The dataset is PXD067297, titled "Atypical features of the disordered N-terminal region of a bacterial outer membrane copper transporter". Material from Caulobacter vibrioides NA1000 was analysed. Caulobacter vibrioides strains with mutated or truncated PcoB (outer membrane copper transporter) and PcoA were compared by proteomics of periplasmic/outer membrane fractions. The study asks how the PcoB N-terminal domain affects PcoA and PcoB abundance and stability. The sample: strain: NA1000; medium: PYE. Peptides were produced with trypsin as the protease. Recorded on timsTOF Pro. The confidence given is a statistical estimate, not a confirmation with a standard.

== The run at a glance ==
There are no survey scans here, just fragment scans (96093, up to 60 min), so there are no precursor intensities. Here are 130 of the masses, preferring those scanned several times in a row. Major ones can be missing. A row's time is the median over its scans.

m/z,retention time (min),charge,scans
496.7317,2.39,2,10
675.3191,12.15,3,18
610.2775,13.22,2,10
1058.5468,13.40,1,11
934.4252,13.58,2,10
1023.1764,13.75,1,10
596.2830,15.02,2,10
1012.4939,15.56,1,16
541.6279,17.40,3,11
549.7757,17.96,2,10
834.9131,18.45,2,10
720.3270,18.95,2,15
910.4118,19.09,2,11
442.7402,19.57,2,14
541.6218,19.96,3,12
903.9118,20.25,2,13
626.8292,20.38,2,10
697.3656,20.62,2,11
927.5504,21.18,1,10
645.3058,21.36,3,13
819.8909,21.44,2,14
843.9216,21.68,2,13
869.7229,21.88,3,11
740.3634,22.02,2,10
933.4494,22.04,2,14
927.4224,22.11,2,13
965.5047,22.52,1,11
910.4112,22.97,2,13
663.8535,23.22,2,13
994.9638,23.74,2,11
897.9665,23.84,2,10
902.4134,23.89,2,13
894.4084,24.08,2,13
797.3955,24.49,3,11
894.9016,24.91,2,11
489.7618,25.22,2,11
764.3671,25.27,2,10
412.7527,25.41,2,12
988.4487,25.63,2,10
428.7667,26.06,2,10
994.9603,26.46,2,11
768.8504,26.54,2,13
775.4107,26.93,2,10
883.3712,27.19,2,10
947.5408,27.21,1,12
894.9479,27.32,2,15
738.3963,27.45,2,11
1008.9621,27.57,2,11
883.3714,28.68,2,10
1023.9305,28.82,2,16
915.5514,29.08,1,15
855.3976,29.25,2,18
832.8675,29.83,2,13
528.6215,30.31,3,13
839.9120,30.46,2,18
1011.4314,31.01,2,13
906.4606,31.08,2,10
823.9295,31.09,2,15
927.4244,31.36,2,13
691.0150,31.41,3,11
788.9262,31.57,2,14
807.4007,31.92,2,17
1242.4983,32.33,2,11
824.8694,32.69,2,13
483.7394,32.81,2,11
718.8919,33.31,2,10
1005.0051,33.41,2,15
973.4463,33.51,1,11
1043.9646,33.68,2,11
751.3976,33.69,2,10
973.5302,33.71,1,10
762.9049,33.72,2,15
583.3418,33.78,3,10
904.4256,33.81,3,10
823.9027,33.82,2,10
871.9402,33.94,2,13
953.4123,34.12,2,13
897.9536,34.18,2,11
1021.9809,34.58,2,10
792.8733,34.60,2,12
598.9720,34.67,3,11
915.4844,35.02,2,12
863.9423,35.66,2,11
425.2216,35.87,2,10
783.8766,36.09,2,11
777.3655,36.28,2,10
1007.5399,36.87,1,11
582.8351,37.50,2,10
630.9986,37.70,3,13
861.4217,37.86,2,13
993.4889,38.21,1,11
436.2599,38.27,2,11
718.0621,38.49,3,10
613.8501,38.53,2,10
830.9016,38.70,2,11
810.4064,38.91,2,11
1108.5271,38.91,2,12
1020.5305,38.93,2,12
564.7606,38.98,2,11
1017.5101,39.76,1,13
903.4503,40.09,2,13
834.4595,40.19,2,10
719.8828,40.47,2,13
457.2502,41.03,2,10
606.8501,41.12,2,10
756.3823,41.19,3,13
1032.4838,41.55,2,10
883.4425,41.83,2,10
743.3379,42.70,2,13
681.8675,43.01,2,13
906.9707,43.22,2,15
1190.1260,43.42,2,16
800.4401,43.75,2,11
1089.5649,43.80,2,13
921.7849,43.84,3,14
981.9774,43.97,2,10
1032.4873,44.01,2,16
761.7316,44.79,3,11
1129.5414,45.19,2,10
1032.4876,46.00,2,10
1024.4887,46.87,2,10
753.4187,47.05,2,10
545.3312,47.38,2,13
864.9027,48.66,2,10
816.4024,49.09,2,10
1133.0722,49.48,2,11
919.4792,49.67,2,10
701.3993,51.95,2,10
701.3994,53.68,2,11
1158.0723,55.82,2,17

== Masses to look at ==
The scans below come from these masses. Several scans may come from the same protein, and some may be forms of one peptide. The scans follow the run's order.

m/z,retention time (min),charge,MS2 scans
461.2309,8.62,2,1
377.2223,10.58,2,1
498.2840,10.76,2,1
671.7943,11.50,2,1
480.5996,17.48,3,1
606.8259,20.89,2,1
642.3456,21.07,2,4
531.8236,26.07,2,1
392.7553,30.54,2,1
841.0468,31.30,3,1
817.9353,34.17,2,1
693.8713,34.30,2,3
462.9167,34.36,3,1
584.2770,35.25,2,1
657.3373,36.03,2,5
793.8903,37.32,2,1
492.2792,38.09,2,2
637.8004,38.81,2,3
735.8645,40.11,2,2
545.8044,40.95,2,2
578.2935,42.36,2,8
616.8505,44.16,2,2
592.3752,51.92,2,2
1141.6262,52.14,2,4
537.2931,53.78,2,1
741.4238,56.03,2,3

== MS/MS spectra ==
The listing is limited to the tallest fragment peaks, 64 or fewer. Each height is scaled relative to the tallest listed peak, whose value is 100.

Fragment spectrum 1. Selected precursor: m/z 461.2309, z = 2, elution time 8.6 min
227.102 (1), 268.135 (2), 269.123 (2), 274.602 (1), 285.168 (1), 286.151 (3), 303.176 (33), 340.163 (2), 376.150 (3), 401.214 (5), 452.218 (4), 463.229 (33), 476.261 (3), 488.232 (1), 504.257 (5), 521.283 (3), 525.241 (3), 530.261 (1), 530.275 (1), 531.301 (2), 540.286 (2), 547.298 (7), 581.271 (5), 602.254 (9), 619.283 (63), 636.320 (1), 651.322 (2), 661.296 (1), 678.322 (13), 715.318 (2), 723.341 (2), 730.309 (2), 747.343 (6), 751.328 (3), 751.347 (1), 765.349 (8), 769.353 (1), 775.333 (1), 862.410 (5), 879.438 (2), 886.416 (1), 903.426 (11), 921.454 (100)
Sequences that fit: {"RSPYDQR": "secure, 99%"}
From: 5-methyltetrahydropteroyltriglutamate--homocysteine methyltransferase (metE, Q9AAW1)
Peak assignments: 285.168 -> y2-H2O | 286.151 -> y2-NH3 | 303.176 -> y2 | 376.150 -> internal-PYD | 476.261 -> a4 | 504.257 -> b4 | 581.271 -> y4 | 602.254 -> b5-NH3 | 619.283 -> b5 | 661.296 -> y5-NH3 | 678.322 -> y5 | 730.309 -> b6-NH3 | 747.343 -> b6 | 765.349 -> y6 | 921.454 -> p

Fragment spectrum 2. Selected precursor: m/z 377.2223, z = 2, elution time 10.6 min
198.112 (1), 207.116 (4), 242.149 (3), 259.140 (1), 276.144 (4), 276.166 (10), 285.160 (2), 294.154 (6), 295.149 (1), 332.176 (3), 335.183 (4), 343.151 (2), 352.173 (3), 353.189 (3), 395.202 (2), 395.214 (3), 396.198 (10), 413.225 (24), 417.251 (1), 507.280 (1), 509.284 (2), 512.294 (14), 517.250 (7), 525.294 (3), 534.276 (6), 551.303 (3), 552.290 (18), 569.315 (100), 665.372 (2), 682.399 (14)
Sequences that fit: {"ALGVHTR": "secure, 99%"}
From: 5-methyltetrahydropteroyltriglutamate--homocysteine methyltransferase (metE, Q9AAW1)
Peak assignments: 242.149 -> b3 | 259.140 -> y2-NH3 | 276.166 -> y2 | 285.160 -> y5^2 | 294.154 -> internal-GVH | 395.202 -> internal-GVHT | 395.214 -> y3-H2O | 396.198 -> y3-NH3 | 413.225 -> y3 | 512.294 -> y4 | 551.303 -> y5-H2O | 552.290 -> y5-NH3 | 569.315 -> y5 | 665.372 -> y6-NH3 | 682.399 -> y6

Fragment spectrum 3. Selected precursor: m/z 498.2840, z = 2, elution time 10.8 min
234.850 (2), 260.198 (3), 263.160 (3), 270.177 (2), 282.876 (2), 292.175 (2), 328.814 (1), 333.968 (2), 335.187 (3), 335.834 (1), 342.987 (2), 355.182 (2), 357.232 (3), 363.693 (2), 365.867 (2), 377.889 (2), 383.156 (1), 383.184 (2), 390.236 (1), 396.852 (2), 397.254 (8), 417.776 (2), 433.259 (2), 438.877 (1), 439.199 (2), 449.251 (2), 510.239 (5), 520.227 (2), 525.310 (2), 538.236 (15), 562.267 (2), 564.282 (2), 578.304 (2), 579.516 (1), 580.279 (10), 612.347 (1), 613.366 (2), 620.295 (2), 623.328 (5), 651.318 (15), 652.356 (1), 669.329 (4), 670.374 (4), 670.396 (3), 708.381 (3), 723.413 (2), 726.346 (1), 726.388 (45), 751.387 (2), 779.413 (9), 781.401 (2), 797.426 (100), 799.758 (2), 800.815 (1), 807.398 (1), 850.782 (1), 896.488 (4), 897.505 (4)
Sequences that fit: {"VVAGGSGAHLK": "secure, 99%"}
From: Lipopolysaccharide biosynthesis protein (CCNA_00667, A0A0H3C6B7)
Peak assignments: 260.198 -> y2 | 263.160 -> y5^2 | 270.177 -> b3 | 335.187 -> y7^2 | 355.182 -> y8-NH3^2 | 363.693 -> y8^2 | 397.254 -> y3 | 525.310 -> y5 | 612.347 -> y6 | 708.381 -> y8-H2O | 726.388 -> y8 | 779.413 -> y9-H2O | 797.426 -> y9 | 896.488 -> y10

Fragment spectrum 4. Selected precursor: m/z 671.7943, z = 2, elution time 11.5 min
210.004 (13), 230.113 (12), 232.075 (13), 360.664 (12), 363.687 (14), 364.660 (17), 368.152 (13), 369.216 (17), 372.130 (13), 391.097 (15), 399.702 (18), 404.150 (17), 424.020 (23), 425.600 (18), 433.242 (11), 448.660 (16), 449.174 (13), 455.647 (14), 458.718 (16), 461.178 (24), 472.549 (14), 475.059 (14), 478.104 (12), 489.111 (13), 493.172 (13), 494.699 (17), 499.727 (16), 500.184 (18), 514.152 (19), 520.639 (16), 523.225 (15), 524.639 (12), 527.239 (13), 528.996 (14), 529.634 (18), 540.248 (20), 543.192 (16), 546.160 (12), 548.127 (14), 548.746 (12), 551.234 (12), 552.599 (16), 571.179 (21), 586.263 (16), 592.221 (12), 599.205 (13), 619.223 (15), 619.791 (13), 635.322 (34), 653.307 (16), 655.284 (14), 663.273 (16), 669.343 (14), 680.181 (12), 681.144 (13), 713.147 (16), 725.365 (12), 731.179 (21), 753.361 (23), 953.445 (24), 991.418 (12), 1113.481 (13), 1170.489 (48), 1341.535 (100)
Sequences that fit: {"GDQGRPAAEAC[Carbamidomethyl]GPG": "favoured, 75%"}
From: 5-methyltetrahydropteroyltriglutamate--homocysteine methyltransferase (metE, Q9AAW1), if the peptide is right
Peak assignments: 230.113 -> y3 | 372.130 -> y4-H2O | 461.178 -> y5 | 663.273 -> p-NH3^2 | 725.365 -> a8 | 753.361 -> b8 | 953.445 -> b10 | 1113.481 -> b11 | 1170.489 -> b12

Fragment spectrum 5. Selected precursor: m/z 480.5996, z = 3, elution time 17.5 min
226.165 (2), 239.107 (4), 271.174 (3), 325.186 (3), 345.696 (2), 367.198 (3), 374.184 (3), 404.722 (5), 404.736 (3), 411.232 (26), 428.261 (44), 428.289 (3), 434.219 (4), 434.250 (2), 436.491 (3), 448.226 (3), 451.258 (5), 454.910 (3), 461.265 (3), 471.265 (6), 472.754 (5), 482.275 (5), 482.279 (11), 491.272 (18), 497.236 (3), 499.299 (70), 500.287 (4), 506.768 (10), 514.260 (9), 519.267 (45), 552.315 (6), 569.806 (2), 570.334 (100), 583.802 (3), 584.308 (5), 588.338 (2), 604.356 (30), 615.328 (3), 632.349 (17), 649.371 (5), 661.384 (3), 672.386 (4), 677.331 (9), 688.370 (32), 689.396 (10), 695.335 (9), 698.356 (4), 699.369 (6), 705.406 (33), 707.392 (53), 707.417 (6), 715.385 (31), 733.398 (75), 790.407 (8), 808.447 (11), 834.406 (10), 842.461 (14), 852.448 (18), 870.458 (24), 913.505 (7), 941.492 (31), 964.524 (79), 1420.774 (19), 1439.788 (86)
Sequences that fit: {"RAYGALTHAAPGVR": "secure, 99%"}
From: 5-methyltetrahydropteroyltriglutamate--homocysteine methyltransferase (metE, Q9AAW1)
Peak assignments: 325.186 -> internal-APGV | 367.198 -> b7^2 | 374.184 -> b3-NH3 | 404.722 -> y8^2 | 411.232 -> y4-NH3 | 428.261 -> y4 | 448.226 -> b4 | 461.265 -> y9^2 | 482.275 -> y5-NH3 | 491.272 -> a5 | 499.299 -> y5 | 506.768 -> b10^2 | 519.267 -> b5 | 570.334 -> y6 | 583.802 -> b12^2 | 604.356 -> a6 | 615.328 -> b6-NH3 | 632.349 -> b6 | 705.406 -> a7 | 707.392 -> y7 | 715.385 -> b7-H2O | 733.398 -> b7 | 808.447 -> y8 | 842.461 -> a8 | 852.448 -> b8-H2O | 870.458 -> b8 | 941.492 -> b9 | 1439.788 -> p

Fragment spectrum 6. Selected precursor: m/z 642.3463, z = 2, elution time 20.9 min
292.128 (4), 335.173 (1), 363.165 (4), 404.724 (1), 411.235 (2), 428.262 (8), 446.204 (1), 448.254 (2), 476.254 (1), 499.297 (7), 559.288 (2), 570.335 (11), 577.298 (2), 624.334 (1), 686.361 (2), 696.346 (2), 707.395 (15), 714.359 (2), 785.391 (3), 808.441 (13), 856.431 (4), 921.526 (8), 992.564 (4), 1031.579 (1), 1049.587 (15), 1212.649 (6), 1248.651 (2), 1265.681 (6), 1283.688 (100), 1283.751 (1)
Against scan 5, this peptide measures about 156.10 Da lighter. Shared peaks include scan 5's y4, y5, y6, y7, y8 and y8^2. Moved by the same mass: scan 5's b4 to 292.128 (b3 here), b5 to 363.165 (b4 here), b6 to 476.254 (b5 here), b7 to 577.298 (b6 here), b8 to 714.359 (b7 here).
Sequences that fit: {"AYGALTHAAPGVR": "secure, 99%"}
From: 5-methyltetrahydropteroyltriglutamate--homocysteine methyltransferase (metE, Q9AAW1)
Peak assignments: 292.128 -> b3 | 335.173 -> a4 | 363.165 -> b4 | 404.724 -> y8^2 | 411.235 -> y4-NH3 | 428.262 -> y4 | 448.254 -> a5 | 476.254 -> b5 | 499.297 -> y5 | 559.288 -> b6-H2O | 570.335 -> y6 | 577.298 -> b6 | 686.361 -> a7 | 696.346 -> b7-H2O | 707.395 -> y7 | 714.359 -> b7 | 785.391 -> b8 | 808.441 -> y8 | 856.431 -> b9 | 921.526 -> y9 | 992.564 -> y10 | 1031.579 -> y11-H2O | 1049.587 -> y11 | 1212.649 -> y12 | 1283.688 -> p

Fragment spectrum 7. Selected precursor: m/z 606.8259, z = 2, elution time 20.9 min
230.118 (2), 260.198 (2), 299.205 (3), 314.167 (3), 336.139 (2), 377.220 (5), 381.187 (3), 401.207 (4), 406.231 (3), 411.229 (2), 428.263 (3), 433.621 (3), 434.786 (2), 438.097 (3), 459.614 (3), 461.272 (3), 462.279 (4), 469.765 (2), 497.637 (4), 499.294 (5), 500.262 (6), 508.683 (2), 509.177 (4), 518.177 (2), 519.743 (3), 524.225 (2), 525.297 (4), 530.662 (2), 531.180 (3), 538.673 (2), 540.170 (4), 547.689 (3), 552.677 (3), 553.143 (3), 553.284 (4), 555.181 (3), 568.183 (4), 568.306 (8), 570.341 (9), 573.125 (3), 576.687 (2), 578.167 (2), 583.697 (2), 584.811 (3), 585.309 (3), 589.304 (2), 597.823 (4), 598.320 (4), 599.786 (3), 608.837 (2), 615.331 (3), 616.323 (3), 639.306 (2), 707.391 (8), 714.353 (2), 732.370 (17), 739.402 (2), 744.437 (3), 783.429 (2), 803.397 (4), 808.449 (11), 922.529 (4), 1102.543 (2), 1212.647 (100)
Relative to scan 6, this peptide measures about 71.04 Da lighter. Recurring here: scan 6's y4, y5, y6, y7 and y8. Moved by the same mass: scan 6's b8 to 714.353 (b7 here).
Sequences that fit: {"YGALTHAAPGVR": "secure, 99%"}
From: 5-methyltetrahydropteroyltriglutamate--homocysteine methyltransferase (metE, Q9AAW1)
Peak assignments: 411.229 -> y4-NH3 | 428.263 -> y4 | 461.272 -> y9^2 | 499.294 -> y5 | 525.297 -> y11^2 | 570.341 -> y6 | 597.823 -> p-H2O^2 | 598.320 -> p-NH3^2 | 707.391 -> y7 | 714.353 -> b7 | 808.449 -> y8 | 1212.647 -> p

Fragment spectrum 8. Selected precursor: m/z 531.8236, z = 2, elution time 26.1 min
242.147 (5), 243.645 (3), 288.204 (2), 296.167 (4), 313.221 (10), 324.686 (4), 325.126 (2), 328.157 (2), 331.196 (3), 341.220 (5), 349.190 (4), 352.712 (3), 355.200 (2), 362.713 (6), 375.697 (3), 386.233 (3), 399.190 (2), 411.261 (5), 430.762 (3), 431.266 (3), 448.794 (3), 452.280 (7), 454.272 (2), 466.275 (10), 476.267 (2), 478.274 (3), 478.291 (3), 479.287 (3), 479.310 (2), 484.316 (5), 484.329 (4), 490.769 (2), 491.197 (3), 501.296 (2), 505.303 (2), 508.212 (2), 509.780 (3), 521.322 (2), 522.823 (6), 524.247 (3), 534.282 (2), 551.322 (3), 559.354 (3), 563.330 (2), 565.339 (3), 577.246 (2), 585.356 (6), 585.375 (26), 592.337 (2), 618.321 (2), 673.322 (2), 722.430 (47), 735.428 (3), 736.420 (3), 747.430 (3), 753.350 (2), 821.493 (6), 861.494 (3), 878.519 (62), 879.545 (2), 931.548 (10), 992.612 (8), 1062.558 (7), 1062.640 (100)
Against scan 2, this peptide measures about 309.20 Da heavier. Shared peaks include that scan's b3. Moved by the same mass: scan 2's y2 to 585.375 (y5 here), y3 to 722.430 (y6 here), y4 to 821.493 (y7 here), y5 to 878.519 (y8 here).
Sequences that fit: {"ALGVHTRPVL": "secure, 99%"}
From: 5-methyltetrahydropteroyltriglutamate--homocysteine methyltransferase (metE, Q9AAW1)
Peak assignments: 242.147 -> b3 | 313.221 -> a4 | 341.220 -> b4 | 352.712 -> y6-H2O^2 | 411.261 -> y7^2 | 430.762 -> y8-H2O^2 | 466.275 -> b9^2 | 478.274 -> b5 | 484.329 -> y4 | 522.823 -> p-H2O^2 | 585.375 -> y5 | 722.430 -> y6 | 735.428 -> b7 | 821.493 -> y7 | 861.494 -> y8-NH3 | 878.519 -> y8 | 931.548 -> b9 | 1062.640 -> p

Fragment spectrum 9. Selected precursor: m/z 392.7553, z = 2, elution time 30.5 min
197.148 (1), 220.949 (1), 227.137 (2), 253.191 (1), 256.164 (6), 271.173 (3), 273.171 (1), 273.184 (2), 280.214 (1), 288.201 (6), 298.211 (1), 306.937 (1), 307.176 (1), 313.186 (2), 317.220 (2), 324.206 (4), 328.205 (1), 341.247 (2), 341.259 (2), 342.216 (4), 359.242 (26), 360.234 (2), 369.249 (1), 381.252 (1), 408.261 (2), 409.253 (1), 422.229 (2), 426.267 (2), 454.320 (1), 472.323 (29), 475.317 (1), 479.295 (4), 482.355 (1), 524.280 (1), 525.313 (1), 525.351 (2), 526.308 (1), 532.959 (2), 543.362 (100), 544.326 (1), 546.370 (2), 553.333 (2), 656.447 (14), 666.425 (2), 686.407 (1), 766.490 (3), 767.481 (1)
Sequences that fit: {"QIALAIR": "probable, 95%"}
From: 5-methyltetrahydropteroyltriglutamate--homocysteine methyltransferase (metE, Q9AAW1)
Peak assignments: 256.164 -> internal-ALA | 271.173 -> y2-NH3 | 288.201 -> y2 | 298.211 -> internal-IAL | 313.186 -> b3 | 342.216 -> y3-NH3 | 359.242 -> y3 | 369.249 -> internal-IALA | 408.261 -> b4-H2O | 426.267 -> b4 | 472.323 -> y4 | 479.295 -> b5-H2O | 543.362 -> y5 | 656.447 -> y6

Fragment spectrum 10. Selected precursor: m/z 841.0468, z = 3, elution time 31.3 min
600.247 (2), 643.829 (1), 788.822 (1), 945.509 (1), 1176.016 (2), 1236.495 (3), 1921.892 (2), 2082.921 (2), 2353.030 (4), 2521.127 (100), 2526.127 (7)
Sequences that fit: {"PAAEAC[Carbamidomethyl]GPGC[Carbamidomethyl]GHAPGADGVPALEMTK": "uncertain, 60%"}
From: 5-methyltetrahydropteroyltriglutamate--homocysteine methyltransferase (metE, Q9AAW1), if the peptide is right
Peak assignments: 600.247 -> b6 | 788.822 -> b17^2 | 945.509 -> y9 | 1236.495 -> b13 | 1921.892 -> y20 | 2353.030 -> y24 | 2521.127 -> p

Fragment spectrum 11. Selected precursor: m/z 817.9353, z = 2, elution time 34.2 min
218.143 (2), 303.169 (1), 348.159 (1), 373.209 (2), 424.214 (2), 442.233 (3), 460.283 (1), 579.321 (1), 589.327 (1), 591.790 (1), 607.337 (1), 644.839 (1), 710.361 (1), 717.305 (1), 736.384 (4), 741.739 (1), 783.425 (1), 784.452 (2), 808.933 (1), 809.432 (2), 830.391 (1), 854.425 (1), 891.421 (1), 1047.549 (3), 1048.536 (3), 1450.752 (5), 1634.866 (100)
Sequences that fit: {"ALTSSKPVDEFLEAK": "secure, 99%"}
From: 5-methyltetrahydropteroyltriglutamate--homocysteine methyltransferase (metE, Q9AAW1)
Peak assignments: 373.209 -> b4 | 442.233 -> b5-H2O | 460.283 -> y4 | 579.321 -> y10-H2O^2 | 589.327 -> y5-H2O | 607.337 -> y5 | 644.839 -> b12^2 | 736.384 -> y6 | 784.452 -> b8 | 808.933 -> p-H2O^2 | 809.432 -> p-NH3^2 | 1047.549 -> y9 | 1450.752 -> y13 | 1634.866 -> p

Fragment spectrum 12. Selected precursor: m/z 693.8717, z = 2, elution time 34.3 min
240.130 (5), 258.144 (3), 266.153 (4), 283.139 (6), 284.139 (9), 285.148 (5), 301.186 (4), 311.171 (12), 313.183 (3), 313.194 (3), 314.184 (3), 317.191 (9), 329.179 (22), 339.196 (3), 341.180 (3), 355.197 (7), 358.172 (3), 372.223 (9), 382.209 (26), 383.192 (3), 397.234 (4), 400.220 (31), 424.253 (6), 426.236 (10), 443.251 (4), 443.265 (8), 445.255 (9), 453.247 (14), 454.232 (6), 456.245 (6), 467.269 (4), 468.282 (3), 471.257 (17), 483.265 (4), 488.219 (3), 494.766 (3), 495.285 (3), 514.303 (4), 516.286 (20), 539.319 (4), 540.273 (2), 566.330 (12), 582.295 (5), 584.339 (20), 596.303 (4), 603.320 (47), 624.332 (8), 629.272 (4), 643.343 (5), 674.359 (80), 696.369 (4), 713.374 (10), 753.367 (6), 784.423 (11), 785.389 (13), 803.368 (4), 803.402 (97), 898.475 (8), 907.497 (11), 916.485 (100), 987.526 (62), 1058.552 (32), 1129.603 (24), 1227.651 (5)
Sequences that fit: {"ASVAAALEASAQAAR": "secure, 99%"}
From: 5-methyltetrahydropteroyltriglutamate--homocysteine methyltransferase (metE, Q9AAW1)
Peak assignments: 240.130 -> b3-H2O | 258.144 -> b3 | 301.186 -> a4 | 311.171 -> b4-H2O | 317.191 -> y3 | 329.179 -> b4 | 358.172 -> internal-ASAQ | 372.223 -> a5 | 382.209 -> b5-H2O | 400.220 -> b5 | 445.255 -> y4 | 453.247 -> b6-H2O | 471.257 -> b6 | 516.286 -> y5 | 566.330 -> b7-H2O | 584.339 -> b7 | 603.320 -> y6 | 674.359 -> y7 | 713.374 -> b8 | 784.423 -> b9 | 785.389 -> y8-H2O | 803.402 -> y8 | 898.475 -> y9-H2O | 916.485 -> y9 | 987.526 -> y10 | 1058.552 -> y11 | 1129.603 -> y12

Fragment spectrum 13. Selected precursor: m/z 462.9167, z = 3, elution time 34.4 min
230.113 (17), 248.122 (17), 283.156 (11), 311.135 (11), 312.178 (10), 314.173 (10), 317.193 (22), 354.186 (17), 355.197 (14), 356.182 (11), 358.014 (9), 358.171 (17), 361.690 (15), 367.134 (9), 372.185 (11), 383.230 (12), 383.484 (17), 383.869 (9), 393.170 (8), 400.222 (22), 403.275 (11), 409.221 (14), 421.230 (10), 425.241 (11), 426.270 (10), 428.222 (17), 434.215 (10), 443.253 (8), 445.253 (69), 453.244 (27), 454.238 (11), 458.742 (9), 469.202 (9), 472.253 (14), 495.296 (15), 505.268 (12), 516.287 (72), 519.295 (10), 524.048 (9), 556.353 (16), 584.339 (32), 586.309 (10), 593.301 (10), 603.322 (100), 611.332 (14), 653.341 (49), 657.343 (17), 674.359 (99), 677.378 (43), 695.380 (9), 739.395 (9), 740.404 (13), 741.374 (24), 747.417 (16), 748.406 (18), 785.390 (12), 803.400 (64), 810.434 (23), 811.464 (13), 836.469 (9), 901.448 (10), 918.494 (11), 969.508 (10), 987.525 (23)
The same neutral mass as scan 12, at another charge and at about the same time. Recurring here: scan 12's b7, y3, y4, y5, y6, y7, y8 and y10.
Sequences that fit: {"ASVAAALEASAQAAR": "secure, 99%"}
From: 5-methyltetrahydropteroyltriglutamate--homocysteine methyltransferase (metE, Q9AAW1)
Peak assignments: 230.113 -> internal-ASA | 314.173 -> internal-ALE | 317.193 -> y3 | 358.171 -> internal-ASAQ | 400.222 -> b5 | 428.222 -> y4-NH3 | 445.253 -> y4 | 453.244 -> b6-H2O | 458.742 -> y9^2 | 516.287 -> y5 | 584.339 -> b7 | 603.322 -> y6 | 674.359 -> y7 | 695.380 -> b8-H2O | 785.390 -> y8-H2O | 803.400 -> y8 | 969.508 -> y10-H2O | 987.525 -> y10

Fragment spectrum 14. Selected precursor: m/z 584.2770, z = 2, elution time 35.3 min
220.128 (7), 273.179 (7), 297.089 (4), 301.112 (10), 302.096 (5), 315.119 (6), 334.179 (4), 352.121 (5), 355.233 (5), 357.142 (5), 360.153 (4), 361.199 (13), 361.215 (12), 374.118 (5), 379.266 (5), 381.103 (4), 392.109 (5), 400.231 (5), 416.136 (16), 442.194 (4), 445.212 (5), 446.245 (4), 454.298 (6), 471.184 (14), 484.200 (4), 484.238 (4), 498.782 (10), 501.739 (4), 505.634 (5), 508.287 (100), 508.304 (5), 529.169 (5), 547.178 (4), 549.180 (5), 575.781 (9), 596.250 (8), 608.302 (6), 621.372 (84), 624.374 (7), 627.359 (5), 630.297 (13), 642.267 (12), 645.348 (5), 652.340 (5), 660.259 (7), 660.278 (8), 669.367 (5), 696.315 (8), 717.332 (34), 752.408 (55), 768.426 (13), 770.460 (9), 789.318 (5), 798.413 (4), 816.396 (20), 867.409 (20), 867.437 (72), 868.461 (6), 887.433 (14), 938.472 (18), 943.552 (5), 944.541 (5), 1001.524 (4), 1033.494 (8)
Sequences that fit: {"GGDADMLFVSR": "secure, 99%"}
From: Lipopolysaccharide biosynthesis protein (CCNA_00667, A0A0H3C6B7)
Peak assignments: 301.112 -> b4 | 302.096 -> internal-DAD | 361.215 -> y3 | 416.136 -> b5 | 508.287 -> y4 | 529.169 -> b6-H2O | 547.178 -> b6 | 621.372 -> y5 | 660.259 -> b7 | 752.408 -> y6 | 789.318 -> b8-H2O | 867.437 -> y7 | 938.472 -> y8

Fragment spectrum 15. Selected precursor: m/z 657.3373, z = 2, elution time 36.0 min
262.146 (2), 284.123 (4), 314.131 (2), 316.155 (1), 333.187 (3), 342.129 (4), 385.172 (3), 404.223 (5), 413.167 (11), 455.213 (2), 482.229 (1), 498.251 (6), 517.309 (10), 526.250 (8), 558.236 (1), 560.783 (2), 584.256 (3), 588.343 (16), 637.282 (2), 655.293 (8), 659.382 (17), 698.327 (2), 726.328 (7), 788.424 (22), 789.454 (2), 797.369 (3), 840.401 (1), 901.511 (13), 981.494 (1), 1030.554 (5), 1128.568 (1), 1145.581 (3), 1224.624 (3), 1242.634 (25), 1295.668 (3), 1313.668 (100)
Sequences that fit: {"APDELEAALAASR": "secure, 99%"}
From: 5-methyltetrahydropteroyltriglutamate--homocysteine methyltransferase (metE, Q9AAW1)
Peak assignments: 284.123 -> b3 | 333.187 -> y3 | 342.129 -> internal-PDE | 385.172 -> a4 | 404.223 -> y4 | 413.167 -> b4 | 455.213 -> internal-PDEL | 517.309 -> y5 | 526.250 -> b5 | 584.256 -> internal-PDELE | 588.343 -> y6 | 637.282 -> b6-H2O | 655.293 -> b6 | 659.382 -> y7 | 726.328 -> b7 | 788.424 -> y8 | 797.369 -> b8 | 901.511 -> y9 | 981.494 -> b10 | 1030.554 -> y10 | 1145.581 -> y11 | 1224.624 -> y12-H2O | 1242.634 -> y12 | 1313.668 -> p

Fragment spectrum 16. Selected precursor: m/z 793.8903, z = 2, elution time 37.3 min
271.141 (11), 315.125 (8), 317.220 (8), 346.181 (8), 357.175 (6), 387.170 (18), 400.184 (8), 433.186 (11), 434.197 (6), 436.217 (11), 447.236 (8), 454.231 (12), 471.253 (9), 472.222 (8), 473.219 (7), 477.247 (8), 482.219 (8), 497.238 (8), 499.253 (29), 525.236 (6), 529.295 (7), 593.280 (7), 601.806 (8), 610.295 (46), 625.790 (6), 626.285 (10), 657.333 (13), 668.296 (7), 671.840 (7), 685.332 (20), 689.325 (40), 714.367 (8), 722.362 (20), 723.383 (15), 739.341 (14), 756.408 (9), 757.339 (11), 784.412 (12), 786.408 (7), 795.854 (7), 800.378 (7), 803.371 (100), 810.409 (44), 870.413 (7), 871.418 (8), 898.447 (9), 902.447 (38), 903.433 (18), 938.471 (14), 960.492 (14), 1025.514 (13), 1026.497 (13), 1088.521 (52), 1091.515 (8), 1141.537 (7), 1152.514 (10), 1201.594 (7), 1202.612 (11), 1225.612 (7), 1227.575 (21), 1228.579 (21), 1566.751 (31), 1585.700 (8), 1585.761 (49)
Sequences that fit: {"AGEQLWVNPDC[Carbamidomethyl]GLK": "secure, 99%"}
From: 5-methyltetrahydropteroyltriglutamate--homocysteine methyltransferase (metE, Q9AAW1)
Peak assignments: 317.220 -> y3 | 477.247 -> y4 | 482.219 -> b5-NH3 | 499.253 -> b5 | 657.333 -> a6 | 668.296 -> b6-NH3 | 685.332 -> b6 | 689.325 -> y6 | 756.408 -> a7 | 784.412 -> b7 | 803.371 -> y7 | 898.447 -> b8 | 902.447 -> y8 | 1088.521 -> y9 | 1201.594 -> y10

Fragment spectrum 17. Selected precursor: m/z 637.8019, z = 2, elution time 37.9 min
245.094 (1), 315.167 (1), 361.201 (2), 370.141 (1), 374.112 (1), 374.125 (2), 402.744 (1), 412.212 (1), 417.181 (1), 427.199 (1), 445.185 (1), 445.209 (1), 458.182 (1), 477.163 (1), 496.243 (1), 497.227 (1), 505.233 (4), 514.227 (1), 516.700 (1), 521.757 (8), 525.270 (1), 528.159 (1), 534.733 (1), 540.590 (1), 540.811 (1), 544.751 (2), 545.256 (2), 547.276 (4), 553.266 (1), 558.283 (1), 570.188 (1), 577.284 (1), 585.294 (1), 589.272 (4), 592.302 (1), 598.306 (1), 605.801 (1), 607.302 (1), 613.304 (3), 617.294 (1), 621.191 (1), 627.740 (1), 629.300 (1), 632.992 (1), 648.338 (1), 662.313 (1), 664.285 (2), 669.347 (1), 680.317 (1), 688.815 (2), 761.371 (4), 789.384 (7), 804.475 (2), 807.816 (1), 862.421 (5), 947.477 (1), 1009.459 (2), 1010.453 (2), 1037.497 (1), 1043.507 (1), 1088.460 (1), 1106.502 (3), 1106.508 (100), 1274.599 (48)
Sequences that fit: {"PAPM[Oxidation]TVDWWR": "secure, 99%"}
From: 5-methyltetrahydropteroyltriglutamate--homocysteine methyltransferase (metE, Q9AAW1)
Peak assignments: 245.094 -> internal-PM[Oxidation] | 361.201 -> y2 | 417.181 -> internal-APM[Oxidation]T | 445.209 -> internal-PM[Oxidation]TV | 505.233 -> y7^2 | 514.227 -> b5 | 544.751 -> y8-H2O^2 | 545.256 -> y8-H2O^2 13C | 547.276 -> y3 | 589.272 -> y9^2 | 605.801 -> p-CH4SO^2 | 613.304 -> b6 | 629.300 -> p-NH3^2 | 662.313 -> y4 | 761.371 -> y5 | 862.421 -> y6 | 1009.459 -> y7 | 1010.453 -> y7 13C | 1106.508 -> y8 | 1274.599 -> p

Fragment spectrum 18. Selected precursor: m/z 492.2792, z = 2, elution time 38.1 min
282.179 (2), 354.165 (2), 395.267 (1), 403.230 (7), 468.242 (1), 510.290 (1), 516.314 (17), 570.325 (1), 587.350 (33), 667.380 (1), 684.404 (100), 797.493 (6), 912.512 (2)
Sequences that fit: {"ADLPALLDR": "secure, 99%"}
From: 5-methyltetrahydropteroyltriglutamate--homocysteine methyltransferase (metE, Q9AAW1)
Peak assignments: 282.179 -> internal-LPA | 395.267 -> internal-LPAL | 403.230 -> y3 | 468.242 -> b5 | 510.290 -> internal-PALLD | 516.314 -> y4 | 570.325 -> y5-NH3 | 587.350 -> y5 | 667.380 -> y6-NH3 | 684.404 -> y6 | 797.493 -> y7 | 912.512 -> y8

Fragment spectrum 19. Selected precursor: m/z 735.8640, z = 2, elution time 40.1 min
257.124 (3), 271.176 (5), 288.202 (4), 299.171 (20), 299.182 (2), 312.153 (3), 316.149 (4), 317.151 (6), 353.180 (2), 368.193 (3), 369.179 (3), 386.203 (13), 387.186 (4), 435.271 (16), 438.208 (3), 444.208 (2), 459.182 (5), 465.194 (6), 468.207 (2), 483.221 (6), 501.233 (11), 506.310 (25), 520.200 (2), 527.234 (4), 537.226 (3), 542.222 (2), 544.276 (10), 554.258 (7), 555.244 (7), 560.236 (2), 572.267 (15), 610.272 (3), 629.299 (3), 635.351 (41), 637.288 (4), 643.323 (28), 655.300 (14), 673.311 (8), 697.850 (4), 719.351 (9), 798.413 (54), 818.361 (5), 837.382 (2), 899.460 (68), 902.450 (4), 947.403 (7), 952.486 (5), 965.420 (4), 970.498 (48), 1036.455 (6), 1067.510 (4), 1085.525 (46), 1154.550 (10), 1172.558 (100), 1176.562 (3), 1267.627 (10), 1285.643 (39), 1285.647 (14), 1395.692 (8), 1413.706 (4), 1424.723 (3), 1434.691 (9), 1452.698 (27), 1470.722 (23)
Sequences that fit: {"GQISDATYEAFLR": "secure, 99%"}
From: 5-methyltetrahydropteroyltriglutamate--homocysteine methyltransferase (metE, Q9AAW1)
Peak assignments: 271.176 -> a3 | 288.202 -> y2 | 299.171 -> b3 | 316.149 -> internal-ISD | 368.193 -> b4-H2O | 369.179 -> b4-NH3 | 386.203 -> b4 | 387.186 -> internal-ISDA | 435.271 -> y3 | 444.208 -> internal-QISD | 465.194 -> internal-ATYE | 483.221 -> b5-H2O | 501.233 -> b5 | 506.310 -> y4 | 544.276 -> a6 | 554.258 -> b6-H2O | 555.244 -> b6-NH3 | 572.267 -> b6 | 635.351 -> y5 | 643.323 -> y11^2 | 655.300 -> b7-H2O | 673.311 -> b7 | 798.413 -> y6 | 818.361 -> b8-H2O | 899.460 -> y7 | 947.403 -> b9-H2O | 952.486 -> y8-H2O | 965.420 -> b9 | 970.498 -> y8 | 1036.455 -> b10 | 1067.510 -> y9-H2O | 1085.525 -> y9 | 1154.550 -> y10-H2O | 1172.558 -> y10 | 1267.627 -> y11-H2O | 1285.643 -> y11 | 1395.692 -> y12-H2O | 1413.706 -> y12 | 1470.722 -> p

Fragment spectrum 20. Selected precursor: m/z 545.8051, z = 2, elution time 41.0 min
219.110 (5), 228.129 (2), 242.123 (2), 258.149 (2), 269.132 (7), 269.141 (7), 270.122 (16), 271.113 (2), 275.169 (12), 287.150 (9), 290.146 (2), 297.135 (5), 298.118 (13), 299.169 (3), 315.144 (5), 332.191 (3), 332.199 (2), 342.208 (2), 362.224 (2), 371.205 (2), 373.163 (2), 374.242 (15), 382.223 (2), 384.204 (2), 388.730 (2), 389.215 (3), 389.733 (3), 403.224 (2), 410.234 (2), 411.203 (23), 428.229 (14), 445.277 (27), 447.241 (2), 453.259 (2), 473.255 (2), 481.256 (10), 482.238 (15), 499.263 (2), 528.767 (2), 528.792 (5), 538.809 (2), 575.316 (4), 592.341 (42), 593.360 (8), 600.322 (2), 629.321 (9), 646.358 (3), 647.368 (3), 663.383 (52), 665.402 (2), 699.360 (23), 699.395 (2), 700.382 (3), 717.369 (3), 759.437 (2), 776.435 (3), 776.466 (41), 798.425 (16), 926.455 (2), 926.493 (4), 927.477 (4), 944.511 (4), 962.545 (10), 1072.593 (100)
Sequences that fit: {"QWLAFAVQK": "secure, 99%"}
From: 5-methyltetrahydropteroyltriglutamate--homocysteine methyltransferase (metE, Q9AAW1)
Peak assignments: 258.149 -> y2-NH3 | 275.169 -> y2 | 287.150 -> a2 | 297.135 -> b2-H2O | 298.118 -> b2-NH3 | 299.169 -> internal-AVQ | 315.144 -> b2 | 332.191 -> y6^2 | 371.205 -> internal-WLA | 374.242 -> y3 | 388.730 -> y7^2 | 389.215 -> internal-AFAV | 411.203 -> b3-NH3 | 428.229 -> b3 | 445.277 -> y4 | 473.255 -> y8-NH3^2 | 481.256 -> b4-H2O | 482.238 -> b4-NH3 | 499.263 -> b4 | 575.316 -> y5-NH3 | 592.341 -> y5 | 646.358 -> y6-NH3 | 663.383 -> y6 | 699.360 -> b6-H2O | 717.369 -> b6 | 759.437 -> y7-NH3 | 776.466 -> y7 | 798.425 -> b7-H2O | 926.493 -> b8-H2O | 927.477 -> b8-NH3 | 944.511 -> b8 | 962.545 -> y8

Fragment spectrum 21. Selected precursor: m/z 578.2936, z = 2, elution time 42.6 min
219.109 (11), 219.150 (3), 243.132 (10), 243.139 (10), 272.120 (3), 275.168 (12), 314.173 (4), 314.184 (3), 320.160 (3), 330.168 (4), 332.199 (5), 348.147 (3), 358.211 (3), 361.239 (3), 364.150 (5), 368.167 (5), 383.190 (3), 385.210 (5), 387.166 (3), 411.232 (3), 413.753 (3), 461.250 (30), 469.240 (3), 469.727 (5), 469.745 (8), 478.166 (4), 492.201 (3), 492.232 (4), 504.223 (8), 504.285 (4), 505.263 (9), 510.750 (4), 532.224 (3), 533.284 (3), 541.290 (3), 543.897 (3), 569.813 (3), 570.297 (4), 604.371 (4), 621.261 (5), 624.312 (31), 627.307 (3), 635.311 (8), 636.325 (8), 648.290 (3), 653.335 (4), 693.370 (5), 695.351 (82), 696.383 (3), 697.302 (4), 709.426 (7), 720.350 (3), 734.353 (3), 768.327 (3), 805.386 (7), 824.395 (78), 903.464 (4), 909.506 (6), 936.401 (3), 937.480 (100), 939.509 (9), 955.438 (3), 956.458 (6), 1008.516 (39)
Sequences that fit: {"FALEAYWAGK": "secure, 99%"}
From: 5-methyltetrahydropteroyltriglutamate--homocysteine methyltransferase (metE, Q9AAW1)
Peak assignments: 219.109 -> b2 | 243.132 -> internal-LE | 275.168 -> y3 | 314.173 -> internal-ALE | 314.184 -> b3-H2O | 332.199 -> b3 | 364.150 -> internal-EAY | 385.210 -> internal-ALEA | 461.250 -> y4 | 469.240 -> y8^2 | 624.312 -> y5 | 695.351 -> b6 | 824.395 -> y7 | 937.480 -> y8 | 1008.516 -> y9

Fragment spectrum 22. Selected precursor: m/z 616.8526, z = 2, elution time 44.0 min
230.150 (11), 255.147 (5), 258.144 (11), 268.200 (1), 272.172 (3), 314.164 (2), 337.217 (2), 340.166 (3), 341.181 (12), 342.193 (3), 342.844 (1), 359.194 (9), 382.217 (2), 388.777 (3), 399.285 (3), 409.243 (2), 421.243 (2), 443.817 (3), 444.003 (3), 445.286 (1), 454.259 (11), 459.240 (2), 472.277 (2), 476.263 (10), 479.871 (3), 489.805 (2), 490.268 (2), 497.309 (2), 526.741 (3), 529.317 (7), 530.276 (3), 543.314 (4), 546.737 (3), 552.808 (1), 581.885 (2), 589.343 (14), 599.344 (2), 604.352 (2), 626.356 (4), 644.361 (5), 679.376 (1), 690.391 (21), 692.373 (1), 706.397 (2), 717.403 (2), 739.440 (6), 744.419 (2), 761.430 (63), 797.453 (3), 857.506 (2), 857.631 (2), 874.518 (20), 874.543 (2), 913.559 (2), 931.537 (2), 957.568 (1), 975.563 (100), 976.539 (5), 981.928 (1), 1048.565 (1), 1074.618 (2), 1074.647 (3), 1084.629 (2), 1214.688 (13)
Sequences that fit: {"[Carbamidomethyl]-TVTIATLGFPR": "favoured, 80%"}
From: 5-methyltetrahydropteroyltriglutamate--homocysteine methyltransferase (metE, Q9AAW1), if the peptide is right
Peak assignments: 230.150 -> a2 | 255.147 -> y2-NH3 | 258.144 -> b2 | 272.172 -> y2 | 341.181 -> b3-H2O | 359.194 -> b3 | 454.259 -> b4-H2O | 459.240 -> y4-NH3 | 472.277 -> b4 | 476.263 -> y4 | 543.314 -> b5 | 589.343 -> y5 | 626.356 -> b6-H2O | 644.361 -> b6 | 690.391 -> y6 | 739.440 -> b7-H2O | 761.430 -> y7 | 874.518 -> y8 | 957.568 -> y9-H2O | 975.563 -> y9 | 1074.618 -> y10

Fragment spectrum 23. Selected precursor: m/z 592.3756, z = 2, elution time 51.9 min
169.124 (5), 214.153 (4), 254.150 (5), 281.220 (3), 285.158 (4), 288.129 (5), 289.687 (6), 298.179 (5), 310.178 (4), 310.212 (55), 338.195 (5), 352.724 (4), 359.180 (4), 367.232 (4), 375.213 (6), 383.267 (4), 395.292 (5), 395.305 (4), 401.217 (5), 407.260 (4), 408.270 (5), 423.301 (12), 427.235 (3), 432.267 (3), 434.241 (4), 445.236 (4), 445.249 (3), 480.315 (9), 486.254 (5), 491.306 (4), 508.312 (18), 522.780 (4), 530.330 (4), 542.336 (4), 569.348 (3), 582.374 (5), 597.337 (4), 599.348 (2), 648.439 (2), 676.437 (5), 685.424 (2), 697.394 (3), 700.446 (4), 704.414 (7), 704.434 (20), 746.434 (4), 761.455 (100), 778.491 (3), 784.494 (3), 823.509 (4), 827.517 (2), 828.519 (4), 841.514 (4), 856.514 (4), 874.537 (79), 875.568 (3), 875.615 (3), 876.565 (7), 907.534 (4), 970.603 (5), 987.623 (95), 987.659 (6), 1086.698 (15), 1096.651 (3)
Sequences that fit: {"PVLLGPVTFLK": "secure, 99%"}
From: 5-methyltetrahydropteroyltriglutamate--homocysteine methyltransferase (metE, Q9AAW1)
Peak assignments: 254.150 -> internal-GPV | 298.179 -> internal-PVT | 310.212 -> b3 | 352.724 -> y6^2 | 367.232 -> internal-LGPV | 383.267 -> internal-VLLG | 395.305 -> a4 | 407.260 -> y3 | 423.301 -> b4 | 480.315 -> b5 | 508.312 -> y4 | 676.437 -> b7 | 704.434 -> y6 | 761.455 -> y7 | 874.537 -> y8 | 970.603 -> y9-NH3 | 987.623 -> y9 | 1086.698 -> y10

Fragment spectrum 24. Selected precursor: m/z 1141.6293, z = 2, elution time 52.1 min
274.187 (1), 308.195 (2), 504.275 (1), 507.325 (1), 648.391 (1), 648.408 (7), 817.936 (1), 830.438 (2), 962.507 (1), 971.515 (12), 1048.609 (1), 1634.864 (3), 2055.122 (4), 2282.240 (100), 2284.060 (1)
Sequences that fit: {"LNLPPLPTTTIGSFPQTTEVR": "probable, 90%"}
From: 5-methyltetrahydropteroyltriglutamate--homocysteine methyltransferase (metE, Q9AAW1)
Peak assignments: 274.187 -> y2 | 308.195 -> internal-LPP | 504.275 -> y4 | 648.408 -> b6 | 817.936 -> y15^2 | 830.438 -> y7 | 962.507 -> y18-H2O^2 | 971.515 -> y18^2 | 1048.609 -> b10 | 1634.864 -> y15 | 2055.122 -> y19 | 2282.240 -> p

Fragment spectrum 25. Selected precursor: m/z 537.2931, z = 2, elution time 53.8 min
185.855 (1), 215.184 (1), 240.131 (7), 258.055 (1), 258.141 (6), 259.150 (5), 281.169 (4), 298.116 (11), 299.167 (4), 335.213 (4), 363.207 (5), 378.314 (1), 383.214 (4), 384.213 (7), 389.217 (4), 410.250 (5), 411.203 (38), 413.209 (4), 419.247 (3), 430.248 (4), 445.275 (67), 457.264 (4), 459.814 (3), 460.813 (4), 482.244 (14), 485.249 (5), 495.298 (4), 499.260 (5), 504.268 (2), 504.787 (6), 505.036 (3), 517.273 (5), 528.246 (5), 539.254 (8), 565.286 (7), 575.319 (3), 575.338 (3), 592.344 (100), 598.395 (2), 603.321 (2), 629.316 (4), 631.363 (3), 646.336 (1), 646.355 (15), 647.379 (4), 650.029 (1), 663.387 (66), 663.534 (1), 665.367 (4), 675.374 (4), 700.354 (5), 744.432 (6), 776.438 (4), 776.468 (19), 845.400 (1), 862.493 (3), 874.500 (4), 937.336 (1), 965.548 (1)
Against scan 20, the neutral mass is about 17.02 Da lighter. The peaks in common include scan 20's y4, y5, y6 and y7. Shifted by that mass: that scan's b2 to 298.116, b3 to 411.203, b4 to 482.244, b6 to 700.354.
Sequences that fit: {"[Gln->pyro-Glu]-QWLAFAVQK": "secure, 99%"}
From: 5-methyltetrahydropteroyltriglutamate--homocysteine methyltransferase (metE, Q9AAW1)
Peak assignments: 258.141 -> y2-NH3 | 298.116 -> b2 | 383.214 -> a3 | 389.217 -> internal-AFAV | 411.203 -> b3 | 445.275 -> y4 | 482.244 -> b4 | 575.319 -> y5-NH3 | 592.344 -> y5 | 629.316 -> b5 | 646.355 -> y6-NH3 | 663.387 -> y6 | 700.354 -> b6 | 776.468 -> y7

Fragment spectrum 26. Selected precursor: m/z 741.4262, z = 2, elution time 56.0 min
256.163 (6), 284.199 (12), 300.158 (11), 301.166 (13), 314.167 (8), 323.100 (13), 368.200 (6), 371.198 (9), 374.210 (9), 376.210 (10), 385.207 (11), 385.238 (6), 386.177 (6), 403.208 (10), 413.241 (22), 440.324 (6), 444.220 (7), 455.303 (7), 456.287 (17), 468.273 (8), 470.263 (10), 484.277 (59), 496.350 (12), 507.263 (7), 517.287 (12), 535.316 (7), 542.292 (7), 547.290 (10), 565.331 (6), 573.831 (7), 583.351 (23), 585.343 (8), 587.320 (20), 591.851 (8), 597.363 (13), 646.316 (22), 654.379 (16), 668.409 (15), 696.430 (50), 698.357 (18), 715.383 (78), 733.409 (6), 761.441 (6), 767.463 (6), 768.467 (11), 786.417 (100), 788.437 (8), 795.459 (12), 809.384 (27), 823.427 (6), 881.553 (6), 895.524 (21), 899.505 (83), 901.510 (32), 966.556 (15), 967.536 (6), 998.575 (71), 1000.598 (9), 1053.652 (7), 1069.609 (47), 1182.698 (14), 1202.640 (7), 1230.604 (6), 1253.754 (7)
Sequences that fit: {"VEALAVLAQALNGGR": "secure, 99%"}
From: 5-methyltetrahydropteroyltriglutamate--homocysteine methyltransferase (metE, Q9AAW1)
Peak assignments: 284.199 -> internal-LAV | 300.158 -> b3 | 385.207 -> y8-NH3^2 | 386.177 -> y4-NH3 | 403.208 -> y4 | 413.241 -> b4 | 484.277 -> b5 | 535.316 -> y11^2 | 565.331 -> b6-H2O | 583.351 -> b6 | 587.320 -> y6 | 591.851 -> y12^2 | 696.430 -> b7 | 698.357 -> y7-NH3 | 715.383 -> y7 | 767.463 -> b8 | 786.417 -> y8 | 895.524 -> b9 | 899.505 -> y9 | 966.556 -> b10 | 998.575 -> y10 | 1069.609 -> y11 | 1182.698 -> y12 | 1253.754 -> y13

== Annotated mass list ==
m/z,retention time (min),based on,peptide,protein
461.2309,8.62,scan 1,RSPYDQR,metE
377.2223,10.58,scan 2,ALGVHTR,metE
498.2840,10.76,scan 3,VVAGGSGAHLK,Lipopolysaccharide biosynthesis protein (A0A0H3C6B7)
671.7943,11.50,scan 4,GDQGRPAAEAC[Carbamidomethyl]GPG (uncertain),"metE, if the peptide is right"
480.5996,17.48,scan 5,RAYGALTHAAPGVR,metE
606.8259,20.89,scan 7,YGALTHAAPGVR,metE
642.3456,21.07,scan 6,AYGALTHAAPGVR,metE
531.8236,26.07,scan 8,ALGVHTRPVL,metE
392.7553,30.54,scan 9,QIALAIR,metE
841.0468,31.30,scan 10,PAAEAC[Carbamidomethyl]GPGC[Carbamidomethyl]GHAPGADGVPALEMTK (uncertain),"metE, if the peptide is right"
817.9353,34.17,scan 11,ALTSSKPVDEFLEAK,metE
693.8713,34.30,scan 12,ASVAAALEASAQAAR,metE
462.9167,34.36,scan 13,ASVAAALEASAQAAR,metE
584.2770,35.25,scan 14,GGDADMLFVSR,Lipopolysaccharide biosynthesis protein (A0A0H3C6B7)
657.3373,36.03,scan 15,APDELEAALAASR,metE
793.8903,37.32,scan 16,AGEQLWVNPDC[Carbamidomethyl]GLK,metE
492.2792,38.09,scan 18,ADLPALLDR,metE
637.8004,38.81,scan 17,PAPM[Oxidation]TVDWWR,metE
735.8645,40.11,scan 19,GQISDATYEAFLR,metE
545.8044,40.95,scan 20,QWLAFAVQK,metE
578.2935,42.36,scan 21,FALEAYWAGK,metE
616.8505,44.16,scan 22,[Carbamidomethyl]-TVTIATLGFPR (uncertain),"metE, if the peptide is right"
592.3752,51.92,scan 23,PVLLGPVTFLK,metE
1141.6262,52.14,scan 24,LNLPPLPTTTIGSFPQTTEVR,metE
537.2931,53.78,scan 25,[Gln->pyro-Glu]-QWLAFAVQK,metE
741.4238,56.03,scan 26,VEALAVLAQALNGGR,metE

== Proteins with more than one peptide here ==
- Scans 1, 2, 5, 6, 7, 8, 9, 11, 12, 13, 15, 16, 17, 18, 19, 20, 21, 23, 24, 25 and 26: 19 peptides of 5-methyltetrahydropteroyltriglutamate--homocysteine methyltransferase (metE, Q9AAW1). These scans cover residues 21-30, 152-184, 242-255, 287-299, 317-325, 365-403, 431-437, 445-465, 474-486, 553-562, 600-606 and 740-753 of its 777 residues. Scans 4, 10 and 22 may belong here too.
- Scans 3 and 14: 2 peptides of Lipopolysaccharide biosynthesis protein (CCNA_00667, A0A0H3C6B7). These scans cover residues 73-83 and 229-239 of its 394 residues.